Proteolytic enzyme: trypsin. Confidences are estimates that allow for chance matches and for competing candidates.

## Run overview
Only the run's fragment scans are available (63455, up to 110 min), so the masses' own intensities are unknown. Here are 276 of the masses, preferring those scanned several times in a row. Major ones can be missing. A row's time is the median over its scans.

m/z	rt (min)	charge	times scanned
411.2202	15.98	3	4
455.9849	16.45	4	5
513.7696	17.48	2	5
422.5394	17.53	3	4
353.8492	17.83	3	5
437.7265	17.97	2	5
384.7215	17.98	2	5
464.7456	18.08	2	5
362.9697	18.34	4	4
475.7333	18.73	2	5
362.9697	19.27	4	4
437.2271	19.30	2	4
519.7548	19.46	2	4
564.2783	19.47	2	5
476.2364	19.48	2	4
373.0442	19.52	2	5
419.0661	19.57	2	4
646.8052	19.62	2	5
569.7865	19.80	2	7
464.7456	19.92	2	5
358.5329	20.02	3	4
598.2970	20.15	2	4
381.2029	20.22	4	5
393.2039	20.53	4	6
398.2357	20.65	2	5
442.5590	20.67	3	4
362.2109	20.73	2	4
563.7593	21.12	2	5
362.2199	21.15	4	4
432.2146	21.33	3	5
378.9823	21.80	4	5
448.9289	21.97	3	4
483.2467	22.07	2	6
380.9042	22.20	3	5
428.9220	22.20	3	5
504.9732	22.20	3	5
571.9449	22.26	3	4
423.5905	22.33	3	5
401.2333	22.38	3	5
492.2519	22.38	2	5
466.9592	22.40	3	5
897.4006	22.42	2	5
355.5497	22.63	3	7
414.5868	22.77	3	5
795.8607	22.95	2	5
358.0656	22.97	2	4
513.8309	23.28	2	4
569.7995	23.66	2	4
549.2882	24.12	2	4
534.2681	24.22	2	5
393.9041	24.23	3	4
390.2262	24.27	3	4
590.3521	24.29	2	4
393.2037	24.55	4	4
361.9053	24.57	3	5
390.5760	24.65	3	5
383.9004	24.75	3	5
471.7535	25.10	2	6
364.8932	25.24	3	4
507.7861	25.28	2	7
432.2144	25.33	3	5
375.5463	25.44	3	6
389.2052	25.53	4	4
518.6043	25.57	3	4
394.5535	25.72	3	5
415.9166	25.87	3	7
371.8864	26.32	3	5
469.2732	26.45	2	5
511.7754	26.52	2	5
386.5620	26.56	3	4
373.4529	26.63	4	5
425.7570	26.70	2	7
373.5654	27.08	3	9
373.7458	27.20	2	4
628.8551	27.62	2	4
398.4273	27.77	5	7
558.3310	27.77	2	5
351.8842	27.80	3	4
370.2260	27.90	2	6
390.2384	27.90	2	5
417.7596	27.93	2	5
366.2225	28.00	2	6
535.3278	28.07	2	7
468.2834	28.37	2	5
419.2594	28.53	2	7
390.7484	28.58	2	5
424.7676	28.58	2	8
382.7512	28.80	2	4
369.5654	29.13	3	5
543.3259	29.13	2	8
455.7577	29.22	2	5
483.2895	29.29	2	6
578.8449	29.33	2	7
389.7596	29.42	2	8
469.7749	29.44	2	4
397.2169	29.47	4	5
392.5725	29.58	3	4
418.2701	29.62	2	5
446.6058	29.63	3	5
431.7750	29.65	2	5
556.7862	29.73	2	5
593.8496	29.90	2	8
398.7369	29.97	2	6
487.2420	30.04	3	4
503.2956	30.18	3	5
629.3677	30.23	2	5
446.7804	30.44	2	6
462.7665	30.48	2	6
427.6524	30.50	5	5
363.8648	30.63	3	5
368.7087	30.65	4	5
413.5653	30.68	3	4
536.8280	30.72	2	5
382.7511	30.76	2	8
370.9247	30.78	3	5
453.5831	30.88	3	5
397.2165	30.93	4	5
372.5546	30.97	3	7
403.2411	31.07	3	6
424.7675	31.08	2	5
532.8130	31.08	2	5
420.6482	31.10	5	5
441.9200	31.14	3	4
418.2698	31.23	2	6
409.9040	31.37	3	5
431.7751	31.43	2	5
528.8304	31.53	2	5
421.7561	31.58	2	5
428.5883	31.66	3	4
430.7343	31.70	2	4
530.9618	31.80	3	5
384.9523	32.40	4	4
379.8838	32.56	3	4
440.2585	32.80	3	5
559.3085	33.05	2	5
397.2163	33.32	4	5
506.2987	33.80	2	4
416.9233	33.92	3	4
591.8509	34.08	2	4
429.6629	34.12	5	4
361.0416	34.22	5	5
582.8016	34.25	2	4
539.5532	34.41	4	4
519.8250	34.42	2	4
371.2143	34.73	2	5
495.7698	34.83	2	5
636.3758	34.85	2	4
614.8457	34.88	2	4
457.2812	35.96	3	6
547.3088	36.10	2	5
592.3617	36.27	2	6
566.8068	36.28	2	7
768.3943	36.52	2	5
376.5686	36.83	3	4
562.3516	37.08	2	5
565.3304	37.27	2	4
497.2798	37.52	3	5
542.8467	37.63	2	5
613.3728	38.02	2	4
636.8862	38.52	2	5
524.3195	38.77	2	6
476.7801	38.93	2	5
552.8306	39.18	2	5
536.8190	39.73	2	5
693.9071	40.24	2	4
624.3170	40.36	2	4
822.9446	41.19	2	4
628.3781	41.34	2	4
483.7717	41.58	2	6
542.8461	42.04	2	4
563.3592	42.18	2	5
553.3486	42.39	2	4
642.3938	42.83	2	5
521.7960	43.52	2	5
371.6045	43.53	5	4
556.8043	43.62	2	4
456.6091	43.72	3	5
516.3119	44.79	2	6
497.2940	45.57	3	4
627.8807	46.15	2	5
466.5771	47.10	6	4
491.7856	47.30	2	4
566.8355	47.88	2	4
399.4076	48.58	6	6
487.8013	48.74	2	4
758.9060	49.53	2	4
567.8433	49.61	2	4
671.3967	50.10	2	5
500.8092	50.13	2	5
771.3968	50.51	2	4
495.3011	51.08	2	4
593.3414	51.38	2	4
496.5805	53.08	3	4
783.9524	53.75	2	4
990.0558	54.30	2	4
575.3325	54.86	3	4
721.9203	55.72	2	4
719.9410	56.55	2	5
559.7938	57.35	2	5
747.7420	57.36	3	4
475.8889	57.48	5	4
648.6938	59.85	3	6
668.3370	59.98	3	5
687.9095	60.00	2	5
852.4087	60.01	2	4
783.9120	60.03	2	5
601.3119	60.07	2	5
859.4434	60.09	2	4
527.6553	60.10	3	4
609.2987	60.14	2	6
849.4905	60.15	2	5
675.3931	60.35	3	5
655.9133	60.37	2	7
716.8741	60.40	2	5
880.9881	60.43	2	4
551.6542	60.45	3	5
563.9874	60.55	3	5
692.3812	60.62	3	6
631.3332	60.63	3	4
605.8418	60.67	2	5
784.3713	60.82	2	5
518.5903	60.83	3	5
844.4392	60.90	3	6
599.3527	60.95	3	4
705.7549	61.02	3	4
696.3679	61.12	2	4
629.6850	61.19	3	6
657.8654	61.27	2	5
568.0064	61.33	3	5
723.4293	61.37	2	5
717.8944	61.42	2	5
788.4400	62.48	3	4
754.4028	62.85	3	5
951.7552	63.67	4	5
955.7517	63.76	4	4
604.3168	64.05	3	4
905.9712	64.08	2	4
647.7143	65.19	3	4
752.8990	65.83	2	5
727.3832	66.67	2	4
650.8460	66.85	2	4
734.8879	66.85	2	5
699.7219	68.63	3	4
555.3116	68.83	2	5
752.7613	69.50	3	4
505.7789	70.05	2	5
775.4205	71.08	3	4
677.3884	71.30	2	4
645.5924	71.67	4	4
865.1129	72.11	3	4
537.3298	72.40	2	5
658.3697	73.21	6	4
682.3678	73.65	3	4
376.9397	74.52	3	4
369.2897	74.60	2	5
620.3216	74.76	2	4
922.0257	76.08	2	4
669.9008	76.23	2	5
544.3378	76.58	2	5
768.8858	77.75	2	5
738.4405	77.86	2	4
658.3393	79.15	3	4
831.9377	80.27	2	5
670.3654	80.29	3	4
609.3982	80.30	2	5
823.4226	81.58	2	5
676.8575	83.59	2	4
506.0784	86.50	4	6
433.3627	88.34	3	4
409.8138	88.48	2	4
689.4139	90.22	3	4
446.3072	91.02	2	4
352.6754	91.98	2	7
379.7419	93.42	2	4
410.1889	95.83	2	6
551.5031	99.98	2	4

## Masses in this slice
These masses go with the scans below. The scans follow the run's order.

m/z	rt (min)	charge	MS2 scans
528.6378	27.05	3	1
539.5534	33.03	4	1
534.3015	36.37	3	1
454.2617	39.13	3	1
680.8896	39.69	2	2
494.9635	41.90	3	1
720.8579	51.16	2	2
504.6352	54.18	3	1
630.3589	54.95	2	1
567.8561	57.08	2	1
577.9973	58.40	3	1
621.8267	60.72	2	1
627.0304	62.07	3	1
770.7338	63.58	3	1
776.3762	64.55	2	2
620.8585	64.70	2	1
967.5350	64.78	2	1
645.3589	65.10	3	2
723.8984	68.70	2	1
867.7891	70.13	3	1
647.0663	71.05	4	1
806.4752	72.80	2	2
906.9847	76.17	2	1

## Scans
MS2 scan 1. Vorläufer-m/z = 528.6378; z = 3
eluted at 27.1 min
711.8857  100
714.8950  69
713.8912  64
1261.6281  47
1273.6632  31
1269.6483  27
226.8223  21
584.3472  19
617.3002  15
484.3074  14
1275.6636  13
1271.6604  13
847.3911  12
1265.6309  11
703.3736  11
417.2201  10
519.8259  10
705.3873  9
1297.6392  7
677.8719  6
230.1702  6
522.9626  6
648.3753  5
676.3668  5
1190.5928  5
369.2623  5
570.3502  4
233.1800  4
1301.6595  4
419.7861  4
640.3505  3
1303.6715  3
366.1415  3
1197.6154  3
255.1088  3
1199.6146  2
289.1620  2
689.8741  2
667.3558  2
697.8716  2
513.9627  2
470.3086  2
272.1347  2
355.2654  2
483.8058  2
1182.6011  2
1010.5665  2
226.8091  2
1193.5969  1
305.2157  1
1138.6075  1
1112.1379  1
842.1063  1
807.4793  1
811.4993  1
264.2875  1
Ions assigned:
mz,ion
272.1347,y2-17
289.1620,y2
305.2157,tag ion
369.2623,b1^2+
417.2201,y3
419.7861,b2^2+
484.3074,b3^2+
519.8259,b4^2+
522.9626,precursor-17^3+
584.3472,b5^2+
617.3002,y5
648.3753,b6^2+
847.3911,y7
Likeliest peptide: [+304.2071]-K[+304.2071]TEAEQNR [99%]

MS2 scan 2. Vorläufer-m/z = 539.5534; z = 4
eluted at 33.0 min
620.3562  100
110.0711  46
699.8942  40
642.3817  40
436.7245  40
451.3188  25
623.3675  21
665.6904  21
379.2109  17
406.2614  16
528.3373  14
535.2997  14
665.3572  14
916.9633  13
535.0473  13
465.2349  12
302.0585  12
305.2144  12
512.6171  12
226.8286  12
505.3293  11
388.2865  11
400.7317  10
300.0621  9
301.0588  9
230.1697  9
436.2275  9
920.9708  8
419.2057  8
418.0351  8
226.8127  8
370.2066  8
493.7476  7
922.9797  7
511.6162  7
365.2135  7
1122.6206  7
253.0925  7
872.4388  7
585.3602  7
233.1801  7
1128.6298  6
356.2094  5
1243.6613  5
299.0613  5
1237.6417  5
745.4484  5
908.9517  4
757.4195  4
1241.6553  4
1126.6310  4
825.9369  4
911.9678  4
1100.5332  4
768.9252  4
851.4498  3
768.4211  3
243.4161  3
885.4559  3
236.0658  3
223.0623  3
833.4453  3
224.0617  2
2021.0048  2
Ions assigned: -
Likeliest peptide: unassigned

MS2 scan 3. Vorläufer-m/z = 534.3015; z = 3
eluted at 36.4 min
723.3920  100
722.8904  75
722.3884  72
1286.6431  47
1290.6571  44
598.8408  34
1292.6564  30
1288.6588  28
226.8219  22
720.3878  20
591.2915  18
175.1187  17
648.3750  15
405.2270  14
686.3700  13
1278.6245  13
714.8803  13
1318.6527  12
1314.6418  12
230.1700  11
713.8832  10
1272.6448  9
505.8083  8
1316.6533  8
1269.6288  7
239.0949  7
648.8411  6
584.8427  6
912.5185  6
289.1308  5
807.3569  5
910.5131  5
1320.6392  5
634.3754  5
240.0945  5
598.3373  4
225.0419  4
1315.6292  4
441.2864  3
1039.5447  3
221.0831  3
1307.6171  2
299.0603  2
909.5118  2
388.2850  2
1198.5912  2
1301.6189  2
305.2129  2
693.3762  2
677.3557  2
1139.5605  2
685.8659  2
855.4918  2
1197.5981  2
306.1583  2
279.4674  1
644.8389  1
Ions assigned:
mz,ion
175.1187,y1
289.1308,y2-17
305.2129,tag ion
306.1583,y2
405.2270,y3
441.2864,b3^2+
505.8083,b4^2+
591.2915,y5
598.8408,b6^2+
648.3750,b7^2+
807.3569,y7
Likeliest peptide: [+304.2071]-GK[+304.2071]SEGEVMR [98%]

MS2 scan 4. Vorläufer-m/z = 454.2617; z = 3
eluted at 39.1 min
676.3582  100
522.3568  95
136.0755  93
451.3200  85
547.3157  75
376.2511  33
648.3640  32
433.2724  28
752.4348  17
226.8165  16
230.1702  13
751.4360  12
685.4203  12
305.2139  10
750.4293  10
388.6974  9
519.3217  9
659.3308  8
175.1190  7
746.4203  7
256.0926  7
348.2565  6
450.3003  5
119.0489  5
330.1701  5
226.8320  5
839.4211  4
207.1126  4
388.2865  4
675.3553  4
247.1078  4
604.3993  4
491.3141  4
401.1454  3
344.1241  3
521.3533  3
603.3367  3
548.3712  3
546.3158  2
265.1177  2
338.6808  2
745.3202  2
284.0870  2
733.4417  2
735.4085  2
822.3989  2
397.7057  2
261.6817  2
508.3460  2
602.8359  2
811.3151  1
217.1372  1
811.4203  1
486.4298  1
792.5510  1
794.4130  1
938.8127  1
Ions assigned:
mz,ion
136.0755,immonium Y
261.6817,y2^2+
305.2139,tag ion
348.2565,a1
376.2511,b1
433.2724,b2
451.3200,y1
519.3217,a3
522.3568,y2
547.3157,b3
648.3640,a4
659.3308,b4-17
676.3582,b4
685.4203,y3
822.3989,b5-17
839.4211,b5
Likeliest peptide: [+304.2071]-AGNEYAK[+304.2071] [99%]

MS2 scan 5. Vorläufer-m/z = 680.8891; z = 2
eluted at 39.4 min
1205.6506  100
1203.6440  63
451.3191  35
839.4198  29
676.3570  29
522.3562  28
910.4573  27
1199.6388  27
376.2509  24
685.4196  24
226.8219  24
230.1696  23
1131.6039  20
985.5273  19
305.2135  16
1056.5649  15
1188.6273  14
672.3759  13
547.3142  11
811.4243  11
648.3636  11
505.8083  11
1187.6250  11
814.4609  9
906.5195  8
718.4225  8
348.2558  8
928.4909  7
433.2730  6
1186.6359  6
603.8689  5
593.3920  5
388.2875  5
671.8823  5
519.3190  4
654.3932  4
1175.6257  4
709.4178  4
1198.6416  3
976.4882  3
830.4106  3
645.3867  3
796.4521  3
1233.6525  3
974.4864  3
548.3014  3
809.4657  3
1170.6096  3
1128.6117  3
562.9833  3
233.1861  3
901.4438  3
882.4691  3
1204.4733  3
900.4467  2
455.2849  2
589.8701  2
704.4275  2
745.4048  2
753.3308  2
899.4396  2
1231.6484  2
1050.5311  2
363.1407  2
Same neutral mass as scan 4, at another charge and at about the same time. Recurring here: scan 4's b1, b2, b3, b4, b5, y1, y2 and y3.
Ions assigned:
mz,ion
305.2135,tag ion
348.2558,a1
376.2509,b1
433.2730,b2
451.3191,y1
519.3190,a3
522.3562,y2
547.3142,b3
648.3636,a4
671.8823,precursor-18^2+
672.3759,precursor-17^2+
676.3570,b4
685.4196,y3
796.4521,y4-18
811.4243,a5
814.4609,y4
839.4198,b5
910.4573,b6
985.5273,y6
Likeliest peptide: [+304.2071]-AGNEYAK[+304.2071] [99%]

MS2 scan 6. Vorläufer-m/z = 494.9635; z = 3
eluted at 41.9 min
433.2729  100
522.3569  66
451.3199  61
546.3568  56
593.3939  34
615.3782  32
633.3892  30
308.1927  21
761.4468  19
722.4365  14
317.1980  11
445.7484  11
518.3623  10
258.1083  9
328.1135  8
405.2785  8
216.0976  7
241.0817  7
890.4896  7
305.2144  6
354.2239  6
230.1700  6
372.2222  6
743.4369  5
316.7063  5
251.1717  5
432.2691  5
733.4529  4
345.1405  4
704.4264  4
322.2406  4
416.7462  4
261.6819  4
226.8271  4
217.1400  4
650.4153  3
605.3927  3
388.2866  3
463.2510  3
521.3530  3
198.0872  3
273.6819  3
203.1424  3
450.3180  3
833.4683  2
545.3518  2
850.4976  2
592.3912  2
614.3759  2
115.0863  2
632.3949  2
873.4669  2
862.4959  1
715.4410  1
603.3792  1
Ions assigned:
mz,ion
198.0872,SQ-18 internal
216.0976,SQ internal
258.1083,QE internal
261.6819,y2^2+
305.2144,tag ion
345.1405,SQE internal
405.2785,a1
416.7462,y5-18^2+
433.2729,b1
451.3199,y1
518.3623,a2
522.3569,y2
546.3568,b2
593.3939,y3
605.3927,a3
615.3782,b3-18
633.3892,b3
704.4264,y4-18
722.4365,y4
733.4529,a4
743.4369,b4-18
761.4468,b4
833.4683,y5-17
850.4976,y5
862.4959,a5
873.4669,b5-17
890.4896,b5
Likeliest peptide: [+304.2071]-QISQEAAK[+304.2071] [99%]

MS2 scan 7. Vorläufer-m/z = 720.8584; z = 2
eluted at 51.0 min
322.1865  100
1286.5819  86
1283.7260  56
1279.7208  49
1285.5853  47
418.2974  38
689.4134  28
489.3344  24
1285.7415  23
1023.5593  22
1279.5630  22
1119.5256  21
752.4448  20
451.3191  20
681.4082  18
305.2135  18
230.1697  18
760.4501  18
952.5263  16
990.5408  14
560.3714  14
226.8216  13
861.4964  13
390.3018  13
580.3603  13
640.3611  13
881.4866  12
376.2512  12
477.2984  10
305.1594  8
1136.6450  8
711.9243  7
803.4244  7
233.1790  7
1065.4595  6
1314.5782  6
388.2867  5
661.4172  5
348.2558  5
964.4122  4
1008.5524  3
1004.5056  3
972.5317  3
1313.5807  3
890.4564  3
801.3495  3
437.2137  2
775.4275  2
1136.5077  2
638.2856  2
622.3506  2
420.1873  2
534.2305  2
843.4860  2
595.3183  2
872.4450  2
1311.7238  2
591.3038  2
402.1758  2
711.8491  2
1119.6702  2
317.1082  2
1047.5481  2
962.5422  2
Ions assigned:
mz,ion
305.1594,y2-17
305.2135,tag ion
317.1082,SND internal
322.1865,y2
348.2558,a1
376.2512,b1
420.1873,y3-17
437.2137,y3
477.2984,b2
534.2305,y4-17
622.3506,b3-18
638.2856,y5
640.3611,b3
711.8491,precursor-18^2+
775.4275,a4
801.3495,y6
803.4244,b4
872.4450,b5-18
890.4564,b5
964.4122,y7
1004.5056,b6
1065.4595,y8
1119.5256,b7
Likeliest peptide: [+304.2071]-ATYYSNDFR [99%]
Probable co-eluting peptide: [+304.2071]-LAAEATEK[+304.2071] (2+), giving y1 451.3191, b2 489.3344, b3 560.3714, y2 580.3603, y3 681.4082, b4 689.4134, y4 752.4448, b5 760.4501, b6 861.4964, y5 881.4866, y6 952.5263, b7 990.5408, y7 1023.5593

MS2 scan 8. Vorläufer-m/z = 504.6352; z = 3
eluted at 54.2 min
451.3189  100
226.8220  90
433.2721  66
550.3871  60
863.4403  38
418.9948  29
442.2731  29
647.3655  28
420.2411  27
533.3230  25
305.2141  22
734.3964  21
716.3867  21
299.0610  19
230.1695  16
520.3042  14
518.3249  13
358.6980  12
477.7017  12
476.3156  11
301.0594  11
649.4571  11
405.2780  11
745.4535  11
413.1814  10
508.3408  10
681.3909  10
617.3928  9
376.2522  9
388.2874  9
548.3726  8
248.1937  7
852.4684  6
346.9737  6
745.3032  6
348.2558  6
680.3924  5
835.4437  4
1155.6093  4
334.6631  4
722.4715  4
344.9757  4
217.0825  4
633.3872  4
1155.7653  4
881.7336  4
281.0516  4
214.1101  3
Ions assigned:
mz,ion
217.0825,SE internal
305.2141,tag ion
420.2411,b1
433.2721,y5^2+
451.3189,y1
533.3230,b2
550.3871,y2
647.3655,b3
649.4571,y3
716.3867,b4-18
734.3964,b4
835.4437,a5
863.4403,b5
Likeliest peptide: [+304.2071]-DLNSEVVK[+304.2071] [99%]

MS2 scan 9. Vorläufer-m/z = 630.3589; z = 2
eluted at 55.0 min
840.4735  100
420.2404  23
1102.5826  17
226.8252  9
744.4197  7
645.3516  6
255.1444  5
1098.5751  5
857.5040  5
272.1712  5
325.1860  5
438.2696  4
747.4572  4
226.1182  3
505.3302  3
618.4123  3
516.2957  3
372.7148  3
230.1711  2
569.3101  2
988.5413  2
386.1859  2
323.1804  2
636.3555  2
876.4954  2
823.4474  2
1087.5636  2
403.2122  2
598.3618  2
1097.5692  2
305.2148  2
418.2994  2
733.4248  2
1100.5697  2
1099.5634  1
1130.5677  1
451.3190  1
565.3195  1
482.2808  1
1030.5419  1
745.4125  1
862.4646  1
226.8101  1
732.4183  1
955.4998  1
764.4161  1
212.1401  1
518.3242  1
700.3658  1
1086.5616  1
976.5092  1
Ions assigned:
mz,ion
226.1182,PQ internal
255.1444,y2-17
272.1712,y2
305.2148,tag ion
325.1860,PQV internal
386.1859,y3-17
403.2122,y3
420.2404,b1
438.2696,PQVI internal
516.2957,y4
569.3101,PQVIM internal
645.3516,b3
744.4197,b4
823.4474,y7-17
840.4735,y7
857.5040,b5
988.5413,b6
Likeliest peptide: [+304.2071]-DPQVIMPR [99%]
Probable co-eluting peptide: [+304.2071]-LSLEEANQAM[+15.9949]HGLR (3+), giving y4 482.2808, b2 505.3302, b3 618.4123, b4 747.4572, b5 876.4954

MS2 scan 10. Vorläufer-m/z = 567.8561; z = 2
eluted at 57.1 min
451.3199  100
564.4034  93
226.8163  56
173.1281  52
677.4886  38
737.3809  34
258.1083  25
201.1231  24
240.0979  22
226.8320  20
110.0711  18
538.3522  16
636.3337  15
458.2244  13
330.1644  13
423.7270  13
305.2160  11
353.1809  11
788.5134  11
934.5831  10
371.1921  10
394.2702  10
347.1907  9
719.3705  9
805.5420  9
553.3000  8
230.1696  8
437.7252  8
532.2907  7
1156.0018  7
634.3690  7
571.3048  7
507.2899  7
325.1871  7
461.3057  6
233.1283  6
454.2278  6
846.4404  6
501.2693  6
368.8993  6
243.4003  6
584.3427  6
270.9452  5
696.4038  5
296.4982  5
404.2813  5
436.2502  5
Ions assigned:
mz,ion
173.1281,a2
201.1231,b2
240.0979,EQ-18 internal
258.1083,EQ internal
305.2160,tag ion
330.1644,b3
353.1809,EQL-18 internal
371.1921,EQL internal
451.3199,y1
458.2244,b4
553.3000,b5-18
564.4034,y2
571.3048,b5
677.4886,y3
788.5134,y4-17
805.5420,y4
934.5831,y5
Likeliest peptide: TVEQLLK[+304.2071] [98%]

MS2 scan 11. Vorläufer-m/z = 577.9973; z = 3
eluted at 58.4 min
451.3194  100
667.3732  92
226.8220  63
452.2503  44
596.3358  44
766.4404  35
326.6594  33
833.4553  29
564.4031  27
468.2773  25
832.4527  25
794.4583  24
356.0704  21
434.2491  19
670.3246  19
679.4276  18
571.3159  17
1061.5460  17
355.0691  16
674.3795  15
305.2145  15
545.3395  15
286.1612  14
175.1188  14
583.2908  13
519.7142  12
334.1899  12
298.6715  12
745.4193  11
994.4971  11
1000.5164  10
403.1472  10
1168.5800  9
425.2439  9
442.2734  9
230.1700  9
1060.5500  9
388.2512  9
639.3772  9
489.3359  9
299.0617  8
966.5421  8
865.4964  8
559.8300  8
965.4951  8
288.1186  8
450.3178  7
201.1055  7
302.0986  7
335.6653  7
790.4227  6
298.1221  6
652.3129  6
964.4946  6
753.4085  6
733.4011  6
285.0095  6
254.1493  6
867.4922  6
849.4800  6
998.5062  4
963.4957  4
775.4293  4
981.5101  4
Ions assigned:
mz,ion
288.1186,TAD internal
302.0986,ADD internal
305.2145,tag ion
403.1472,TADD internal
451.3194,y1
468.2773,b1
564.4031,y2
596.3358,b2
639.3772,a3
667.3732,b3
679.4276,y3
766.4404,b4
794.4583,y4
849.4800,b5-18
865.4964,y5
867.4922,b5
966.5421,y6
1168.5800,b8
Likeliest peptide: [+304.2071]-YQAVTADDIK[+304.2071] [99%]
Probable co-eluting peptide: [+304.2071]-M[+15.9949]MSPMSAEATVVR (3+), giving y1 175.1188, y5 545.3395, b2 583.2908, b3 670.3246, y6 674.3795, y7 745.4193, y8 832.4527, y9 963.4957, y10 1060.5500

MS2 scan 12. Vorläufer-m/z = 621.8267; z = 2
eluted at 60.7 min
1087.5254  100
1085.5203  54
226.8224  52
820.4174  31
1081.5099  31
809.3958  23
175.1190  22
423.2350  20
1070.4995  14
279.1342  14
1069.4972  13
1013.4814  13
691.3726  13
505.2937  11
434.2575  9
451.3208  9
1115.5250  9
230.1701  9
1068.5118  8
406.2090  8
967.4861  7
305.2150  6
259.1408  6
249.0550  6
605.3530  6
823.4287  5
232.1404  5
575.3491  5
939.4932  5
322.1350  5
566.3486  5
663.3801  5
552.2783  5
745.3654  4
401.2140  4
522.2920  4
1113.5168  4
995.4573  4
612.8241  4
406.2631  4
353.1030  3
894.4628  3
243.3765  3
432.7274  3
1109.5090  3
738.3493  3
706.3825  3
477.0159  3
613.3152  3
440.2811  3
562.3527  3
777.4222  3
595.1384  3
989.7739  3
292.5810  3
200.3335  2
Ions assigned:
mz,ion
175.1190,y1
259.1408,y2-17
305.2150,tag ion
406.2090,y3-17
406.2631,a1
423.2350,y3
434.2575,b1
505.2937,b2
552.2783,y4
612.8241,precursor-18^2+
613.3152,precursor-17^2+
663.3801,a3
691.3726,b3
809.3958,y6
820.4174,b4
939.4932,a5
967.4861,b5
Likeliest peptide: [+304.2071]-EAWEFTR [99%]

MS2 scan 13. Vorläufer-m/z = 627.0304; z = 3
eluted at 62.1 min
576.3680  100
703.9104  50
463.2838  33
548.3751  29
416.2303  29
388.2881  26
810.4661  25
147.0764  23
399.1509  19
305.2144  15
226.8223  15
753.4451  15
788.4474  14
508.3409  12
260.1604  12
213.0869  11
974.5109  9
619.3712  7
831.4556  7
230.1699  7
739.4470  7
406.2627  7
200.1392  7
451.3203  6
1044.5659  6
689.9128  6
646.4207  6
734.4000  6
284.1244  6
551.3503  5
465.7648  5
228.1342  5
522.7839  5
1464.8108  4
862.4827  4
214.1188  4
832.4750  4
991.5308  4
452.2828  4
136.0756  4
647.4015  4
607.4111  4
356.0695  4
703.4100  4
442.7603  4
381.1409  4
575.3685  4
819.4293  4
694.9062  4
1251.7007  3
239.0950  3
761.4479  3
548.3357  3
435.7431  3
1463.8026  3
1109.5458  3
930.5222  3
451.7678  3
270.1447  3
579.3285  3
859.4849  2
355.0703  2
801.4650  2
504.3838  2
Ions assigned:
mz,ion
147.0764,y1
200.1392,NI-28 internal
213.0869,PD internal
214.1188,VN internal
228.1342,NI internal
260.1604,y2
284.1244,PDA internal
305.2144,tag ion
399.1509,PDAD internal
406.2627,b1
463.2838,b2
548.3357,DK[+304.2071] internal
548.3751,a3
576.3680,b3
619.3712,ADK[+304.2071] internal
646.4207,K[+304.2071]VN internal
647.4015,DK[+304.2071]V internal
694.9062,b8-18^2+
703.9104,b8^2+
734.4000,DADK[+304.2071] internal
753.4451,b9^2+
761.4479,DK[+304.2071]VN internal
788.4474,b5
801.4650,b10-18^2+
810.4661,b10^2+
831.4556,PDADK[+304.2071] internal
859.4849,b6
930.5222,PDADK[+304.2071]V internal
974.5109,b7
Likeliest peptide: [+304.2071]-TGIPDADK[+304.2071]VNIQ [99%]

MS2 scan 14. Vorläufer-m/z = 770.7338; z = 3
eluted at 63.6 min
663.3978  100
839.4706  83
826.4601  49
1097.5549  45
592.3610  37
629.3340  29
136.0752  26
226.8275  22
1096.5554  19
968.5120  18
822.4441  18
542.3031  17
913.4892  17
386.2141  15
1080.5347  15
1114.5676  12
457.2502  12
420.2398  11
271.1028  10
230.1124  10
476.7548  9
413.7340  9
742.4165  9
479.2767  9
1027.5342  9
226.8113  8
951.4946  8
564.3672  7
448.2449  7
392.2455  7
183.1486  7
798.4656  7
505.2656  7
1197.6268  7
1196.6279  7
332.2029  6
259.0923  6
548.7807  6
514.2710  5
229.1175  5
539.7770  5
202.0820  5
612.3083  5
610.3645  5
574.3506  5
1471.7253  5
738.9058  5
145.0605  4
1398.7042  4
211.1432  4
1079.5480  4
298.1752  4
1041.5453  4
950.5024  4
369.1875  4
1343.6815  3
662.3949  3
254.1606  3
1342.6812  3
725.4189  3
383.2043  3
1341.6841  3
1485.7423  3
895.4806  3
Ions assigned:
mz,ion
136.0752,immonium Y
145.0605,SG internal
183.1486,PL-28 internal
202.0820,SGG internal
211.1432,PL internal
229.1175,VE internal
230.1124,y2
254.1606,RP internal
259.0923,EE internal
298.1752,PLS internal
369.1875,y3-17
386.2141,y3
392.2455,b1
420.2398,y8^2+
479.2767,b2
542.3031,y5
564.3672,a3
574.3506,b3-18
592.3610,b3
610.3645,PLSGVR internal
612.3083,y6-17
629.3340,y6
663.3978,b4
742.4165,y7
798.4656,a5
822.4441,y8-17
826.4601,b5
839.4706,y8
895.4806,b6-18
913.4892,b6
950.5024,y9-18
951.4946,y9-17
968.5120,y9
1027.5342,b8
1079.5480,y10-18
1080.5347,y10-17
1096.5554,b9-18
1097.5549,y10
1114.5676,b9
1196.6279,y11
1197.6268,y11 M+1
1342.6812,b11
1343.6815,b11 M+1
1471.7253,b12
Likeliest peptide: [+304.2071]-SSLAYSGGSVEEPLSGVRPN [99%]

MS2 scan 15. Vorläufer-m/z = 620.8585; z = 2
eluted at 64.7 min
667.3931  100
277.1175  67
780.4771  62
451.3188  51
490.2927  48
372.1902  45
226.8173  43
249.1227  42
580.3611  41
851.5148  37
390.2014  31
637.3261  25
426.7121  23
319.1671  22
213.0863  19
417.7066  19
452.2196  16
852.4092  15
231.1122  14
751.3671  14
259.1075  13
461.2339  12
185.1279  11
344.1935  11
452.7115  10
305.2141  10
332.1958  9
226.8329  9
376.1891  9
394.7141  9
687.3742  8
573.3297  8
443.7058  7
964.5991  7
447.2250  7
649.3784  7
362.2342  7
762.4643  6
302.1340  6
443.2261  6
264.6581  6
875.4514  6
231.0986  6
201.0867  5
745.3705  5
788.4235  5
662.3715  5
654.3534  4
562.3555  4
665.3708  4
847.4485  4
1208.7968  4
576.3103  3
Ions assigned:
mz,ion
185.1279,LA internal
249.1227,a2
259.1075,b2-18
277.1175,b2
305.2141,tag ion
332.1958,FLA internal
372.1902,b3-18
390.2014,b3
443.2261,b4-18
451.3188,y1
461.2339,b4
562.3555,y2-18
580.3611,y2
649.3784,y3-18
667.3931,y3
762.4643,y4-18
780.4771,y4
851.5148,y5
964.5991,y6
Likeliest peptide: EFLALSEK[+304.2071] [99%]

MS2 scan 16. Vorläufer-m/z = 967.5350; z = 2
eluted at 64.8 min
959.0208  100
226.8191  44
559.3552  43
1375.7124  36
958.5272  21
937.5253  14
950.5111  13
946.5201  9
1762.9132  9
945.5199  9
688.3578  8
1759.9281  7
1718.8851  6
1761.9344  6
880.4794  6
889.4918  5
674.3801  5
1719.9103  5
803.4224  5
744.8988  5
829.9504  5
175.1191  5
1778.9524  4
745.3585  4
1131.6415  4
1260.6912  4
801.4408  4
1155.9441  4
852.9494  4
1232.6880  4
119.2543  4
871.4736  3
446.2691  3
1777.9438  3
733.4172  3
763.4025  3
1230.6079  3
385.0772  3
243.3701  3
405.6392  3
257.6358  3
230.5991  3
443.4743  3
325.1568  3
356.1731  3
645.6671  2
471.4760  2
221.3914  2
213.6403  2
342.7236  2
Ions assigned:
mz,ion
175.1191,y1
446.2691,y4
559.3552,y5
674.3801,y6
688.3578,b9^2+
733.4172,b4
744.8988,b10^2+
763.4025,y13-17^2+
801.4408,b11^2+
803.4224,y7
829.9504,b12^2+
871.4736,b13-18^2+
880.4794,b13^2+
958.5272,precursor-18^2+
959.0208,precursor-17^2+
1131.6415,b7
1232.6880,a8
1260.6912,b8
1375.7124,b9
1759.9281,b13
Likeliest peptide: [+304.2071]-SNNIRIEEDLLGTR [99%]

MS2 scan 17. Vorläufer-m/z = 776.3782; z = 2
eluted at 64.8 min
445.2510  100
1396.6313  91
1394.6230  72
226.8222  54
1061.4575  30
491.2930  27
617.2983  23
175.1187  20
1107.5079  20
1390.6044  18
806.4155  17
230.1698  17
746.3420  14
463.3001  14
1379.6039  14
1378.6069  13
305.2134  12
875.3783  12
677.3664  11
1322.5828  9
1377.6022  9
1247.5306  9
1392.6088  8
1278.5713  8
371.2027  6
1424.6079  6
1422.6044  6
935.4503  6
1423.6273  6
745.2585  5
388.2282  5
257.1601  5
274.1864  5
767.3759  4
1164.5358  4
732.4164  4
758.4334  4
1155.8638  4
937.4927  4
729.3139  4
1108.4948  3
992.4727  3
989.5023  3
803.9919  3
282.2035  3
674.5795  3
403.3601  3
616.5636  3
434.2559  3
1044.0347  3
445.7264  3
Ions assigned:
mz,ion
175.1187,y1
257.1601,y2-17
274.1864,y2
305.2134,tag ion
371.2027,y3-17
388.2282,y3
445.2510,y4
463.3001,a1
491.2930,b1
617.2983,y6
677.3664,b2
729.3139,y7-17
746.3420,y7
767.3759,precursor-18^2+
806.4155,b3
875.3783,y8
935.4503,b4
992.4727,b5
1061.4575,y9
1107.5079,b6
1164.5358,b7
1278.5713,b8
Likeliest peptide: [+304.2071]-WWEEGDGNVR [99%]

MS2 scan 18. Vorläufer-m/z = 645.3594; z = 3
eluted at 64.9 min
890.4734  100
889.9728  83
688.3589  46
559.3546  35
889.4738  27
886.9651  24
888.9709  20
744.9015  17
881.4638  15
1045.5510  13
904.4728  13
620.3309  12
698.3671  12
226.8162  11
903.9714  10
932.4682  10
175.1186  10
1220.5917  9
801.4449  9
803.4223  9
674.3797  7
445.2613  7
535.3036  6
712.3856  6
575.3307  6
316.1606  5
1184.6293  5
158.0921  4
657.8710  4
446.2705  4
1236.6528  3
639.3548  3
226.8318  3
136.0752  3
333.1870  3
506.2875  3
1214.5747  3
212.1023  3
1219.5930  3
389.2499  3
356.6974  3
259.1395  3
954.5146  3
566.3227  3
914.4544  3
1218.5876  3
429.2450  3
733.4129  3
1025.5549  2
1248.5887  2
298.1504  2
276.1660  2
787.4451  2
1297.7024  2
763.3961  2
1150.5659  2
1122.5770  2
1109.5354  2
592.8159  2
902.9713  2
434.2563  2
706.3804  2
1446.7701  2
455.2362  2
Same neutral mass as scan 16, at another charge and at about the same time. Shared peaks include that scan's b9^2+, b10^2+, b11^2+, y1, y4, y5, y6 and y7.
Ions assigned:
mz,ion
158.0921,y1-17
175.1186,y1
259.1395,y2-17
276.1660,y2
316.1606,y3-17
333.1870,y3
429.2450,y4-17
445.2613,b5^2+
446.2705,y4
506.2875,b2
559.3546,y5
566.3227,b7^2+
592.8159,y10-17^2+
620.3309,b3
639.3548,precursor-18^3+
657.8710,y11^2+
674.3797,y6
688.3589,b9^2+
706.3804,y12-17^2+
733.4129,b4
744.9015,b10^2+
763.3961,y13-17^2+
801.4449,b11^2+
803.4223,y7
914.4544,y8-18
932.4682,y8
1045.5510,y9
1184.6293,y10-17
1297.7024,y11-17
Likeliest peptide: [+304.2071]-SNNIRIEEDLLGTR [99%]
Probable co-eluting peptide: [+304.2071]-ETYPNAEIHWITR (3+), giving y3 389.2499, b2 535.3036, y4 575.3307, b3 698.3671, y5 712.3856, y7 954.5146, y8 1025.5549, b7 1109.5354, y10 1236.6528

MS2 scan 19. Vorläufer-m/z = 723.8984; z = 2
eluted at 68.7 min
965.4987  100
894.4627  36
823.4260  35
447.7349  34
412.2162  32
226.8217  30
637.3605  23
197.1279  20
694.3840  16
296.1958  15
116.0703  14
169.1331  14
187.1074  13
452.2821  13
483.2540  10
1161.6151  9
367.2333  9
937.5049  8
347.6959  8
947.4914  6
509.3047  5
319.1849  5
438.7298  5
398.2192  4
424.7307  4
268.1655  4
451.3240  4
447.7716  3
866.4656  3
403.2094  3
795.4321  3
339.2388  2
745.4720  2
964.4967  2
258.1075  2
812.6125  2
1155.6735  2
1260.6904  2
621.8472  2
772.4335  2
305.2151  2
Ions assigned:
mz,ion
116.0703,y1
169.1331,PV-28 internal
187.1074,y2
197.1279,PV internal
258.1075,GEA internal
268.1655,y3-18
296.1958,PVV internal
305.2151,tag ion
367.2333,y4-18
452.2821,b1
509.3047,b2
637.3605,b3
694.3840,b4
795.4321,a5
823.4260,b5
866.4656,a6
894.4627,b6
937.5049,a7
947.4914,b7-18
965.4987,b7
1161.6151,b9
1260.6904,b10
Likeliest peptide: [+304.2071]-FGQGEAAPVVAP [99%]

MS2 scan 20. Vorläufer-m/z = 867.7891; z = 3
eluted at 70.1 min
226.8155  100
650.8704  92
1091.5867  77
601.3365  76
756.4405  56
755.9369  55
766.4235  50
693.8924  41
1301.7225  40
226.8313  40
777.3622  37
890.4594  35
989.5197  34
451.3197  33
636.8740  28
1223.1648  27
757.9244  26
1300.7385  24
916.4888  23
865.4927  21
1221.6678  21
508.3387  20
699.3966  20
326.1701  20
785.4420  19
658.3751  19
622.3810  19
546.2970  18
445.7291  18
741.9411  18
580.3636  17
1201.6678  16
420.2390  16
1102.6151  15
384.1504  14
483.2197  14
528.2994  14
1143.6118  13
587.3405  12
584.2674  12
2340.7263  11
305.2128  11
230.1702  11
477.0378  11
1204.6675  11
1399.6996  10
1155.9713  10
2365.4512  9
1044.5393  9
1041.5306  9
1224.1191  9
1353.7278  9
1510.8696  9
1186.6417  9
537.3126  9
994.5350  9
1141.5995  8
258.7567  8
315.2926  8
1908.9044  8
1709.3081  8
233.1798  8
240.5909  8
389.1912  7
Ions assigned:
mz,ion
305.2128,tag ion
451.3197,y1
508.3387,y2
622.3810,y3
777.3622,b5
785.4420,y4
890.4594,b6
916.4888,y5
989.5197,b7
1102.6151,b8
1186.6417,y8
Likeliest peptide: [+304.2071]-GEN[+0.9840]GNLVITPDGNVMYNGK[+304.2071] [80%] / [+304.2071]-GENGN[+0.9840]LVITPDGNVMYNGK[+304.2071] [15%]
The doubt is over which residue is modified.

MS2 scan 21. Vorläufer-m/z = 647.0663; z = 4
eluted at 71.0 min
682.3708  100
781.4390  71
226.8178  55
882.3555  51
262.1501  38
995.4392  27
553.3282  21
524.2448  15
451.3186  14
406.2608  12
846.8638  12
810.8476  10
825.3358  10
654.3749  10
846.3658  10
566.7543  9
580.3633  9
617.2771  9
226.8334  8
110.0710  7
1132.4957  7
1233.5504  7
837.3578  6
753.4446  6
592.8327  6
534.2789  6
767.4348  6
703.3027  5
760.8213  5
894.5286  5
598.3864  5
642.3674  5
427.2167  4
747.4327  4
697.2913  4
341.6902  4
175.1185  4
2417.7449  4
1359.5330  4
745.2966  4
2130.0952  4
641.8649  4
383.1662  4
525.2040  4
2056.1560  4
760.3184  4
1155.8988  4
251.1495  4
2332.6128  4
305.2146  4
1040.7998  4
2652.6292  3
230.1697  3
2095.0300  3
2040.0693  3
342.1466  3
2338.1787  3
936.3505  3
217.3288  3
Ions assigned:
mz,ion
110.0710,immonium H
175.1185,y1
251.1495,HL internal
262.1501,y2
305.2146,tag ion
406.2608,b1
524.2448,y4
553.3282,b2
566.7543,y10^2+
617.2771,y11^2+
654.3749,a3
682.3708,b3
703.3027,y13^2+
753.4446,a4
760.3184,y14^2+
760.8213,y14^2+ M+1
781.4390,b4
810.8476,y15^2+
825.3358,y7
837.3578,y16-18^2+
846.3658,y16^2+
846.8638,y16^2+ M+1
882.3555,y8
894.5286,b5
995.4392,y9
1132.4957,y10
1233.5504,y11
Likeliest peptide: [+304.2071]-TFEVLATNGDTHLGGEDFDSR [99%]

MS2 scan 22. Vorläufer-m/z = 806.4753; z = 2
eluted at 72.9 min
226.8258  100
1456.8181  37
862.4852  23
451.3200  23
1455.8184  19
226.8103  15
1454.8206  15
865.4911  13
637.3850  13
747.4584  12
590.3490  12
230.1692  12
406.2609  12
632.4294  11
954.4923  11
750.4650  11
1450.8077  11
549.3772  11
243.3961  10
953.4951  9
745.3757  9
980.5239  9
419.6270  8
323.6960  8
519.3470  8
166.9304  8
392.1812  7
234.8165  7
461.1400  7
Ions assigned:
mz,ion
406.2609,b1
451.3200,y1
519.3470,b2
632.4294,b3
637.3850,y3
747.4584,b4
750.4650,y4
862.4852,b5
865.4911,y5
980.5239,y6
Likeliest peptide: [+304.2071]-TIIDDLGEK[+304.2071] [99%]

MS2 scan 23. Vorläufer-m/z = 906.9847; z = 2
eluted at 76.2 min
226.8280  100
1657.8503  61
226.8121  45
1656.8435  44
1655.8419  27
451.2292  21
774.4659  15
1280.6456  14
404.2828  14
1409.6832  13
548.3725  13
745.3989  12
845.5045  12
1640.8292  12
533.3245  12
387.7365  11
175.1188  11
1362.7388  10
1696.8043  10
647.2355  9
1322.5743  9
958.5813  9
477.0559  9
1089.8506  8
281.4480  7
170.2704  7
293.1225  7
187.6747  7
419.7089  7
Ions assigned:
mz,ion
175.1188,y1
404.2828,b1
451.2292,y3
533.3245,b2
774.4659,b4
845.5045,b5
958.5813,b6
1280.6456,y11
1362.7388,b10
1409.6832,y12
Likeliest peptide: [+304.2071]-VELQALTTSDFER [99%]

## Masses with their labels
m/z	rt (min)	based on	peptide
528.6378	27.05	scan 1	[+304.2071]-K[+304.2071]TEAEQNR
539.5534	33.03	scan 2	not assigned
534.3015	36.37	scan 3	[+304.2071]-GK[+304.2071]SEGEVMR
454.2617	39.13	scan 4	[+304.2071]-AGNEYAK[+304.2071]
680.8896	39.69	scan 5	[+304.2071]-AGNEYAK[+304.2071]
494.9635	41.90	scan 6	[+304.2071]-QISQEAAK[+304.2071]
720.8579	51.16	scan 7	[+304.2071]-ATYYSNDFR
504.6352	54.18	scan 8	[+304.2071]-DLNSEVVK[+304.2071]
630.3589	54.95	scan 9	[+304.2071]-DPQVIMPR
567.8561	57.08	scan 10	TVEQLLK[+304.2071]
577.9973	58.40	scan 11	[+304.2071]-YQAVTADDIK[+304.2071]
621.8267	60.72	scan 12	[+304.2071]-EAWEFTR
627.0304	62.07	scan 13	[+304.2071]-TGIPDADK[+304.2071]VNIQ
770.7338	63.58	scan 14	[+304.2071]-SSLAYSGGSVEEPLSGVRPN
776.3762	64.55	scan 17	[+304.2071]-WWEEGDGNVR
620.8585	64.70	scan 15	EFLALSEK[+304.2071]
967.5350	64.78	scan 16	[+304.2071]-SNNIRIEEDLLGTR
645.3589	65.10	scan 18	[+304.2071]-SNNIRIEEDLLGTR
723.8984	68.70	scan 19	[+304.2071]-FGQGEAAPVVAP
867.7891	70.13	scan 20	[+304.2071]-GEN[+0.9840]GNLVITPDGNVMYNGK[+304.2071] (site uncertain)
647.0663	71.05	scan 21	[+304.2071]-TFEVLATNGDTHLGGEDFDSR
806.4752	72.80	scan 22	[+304.2071]-TIIDDLGEK[+304.2071]
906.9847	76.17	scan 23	[+304.2071]-VELQALTTSDFER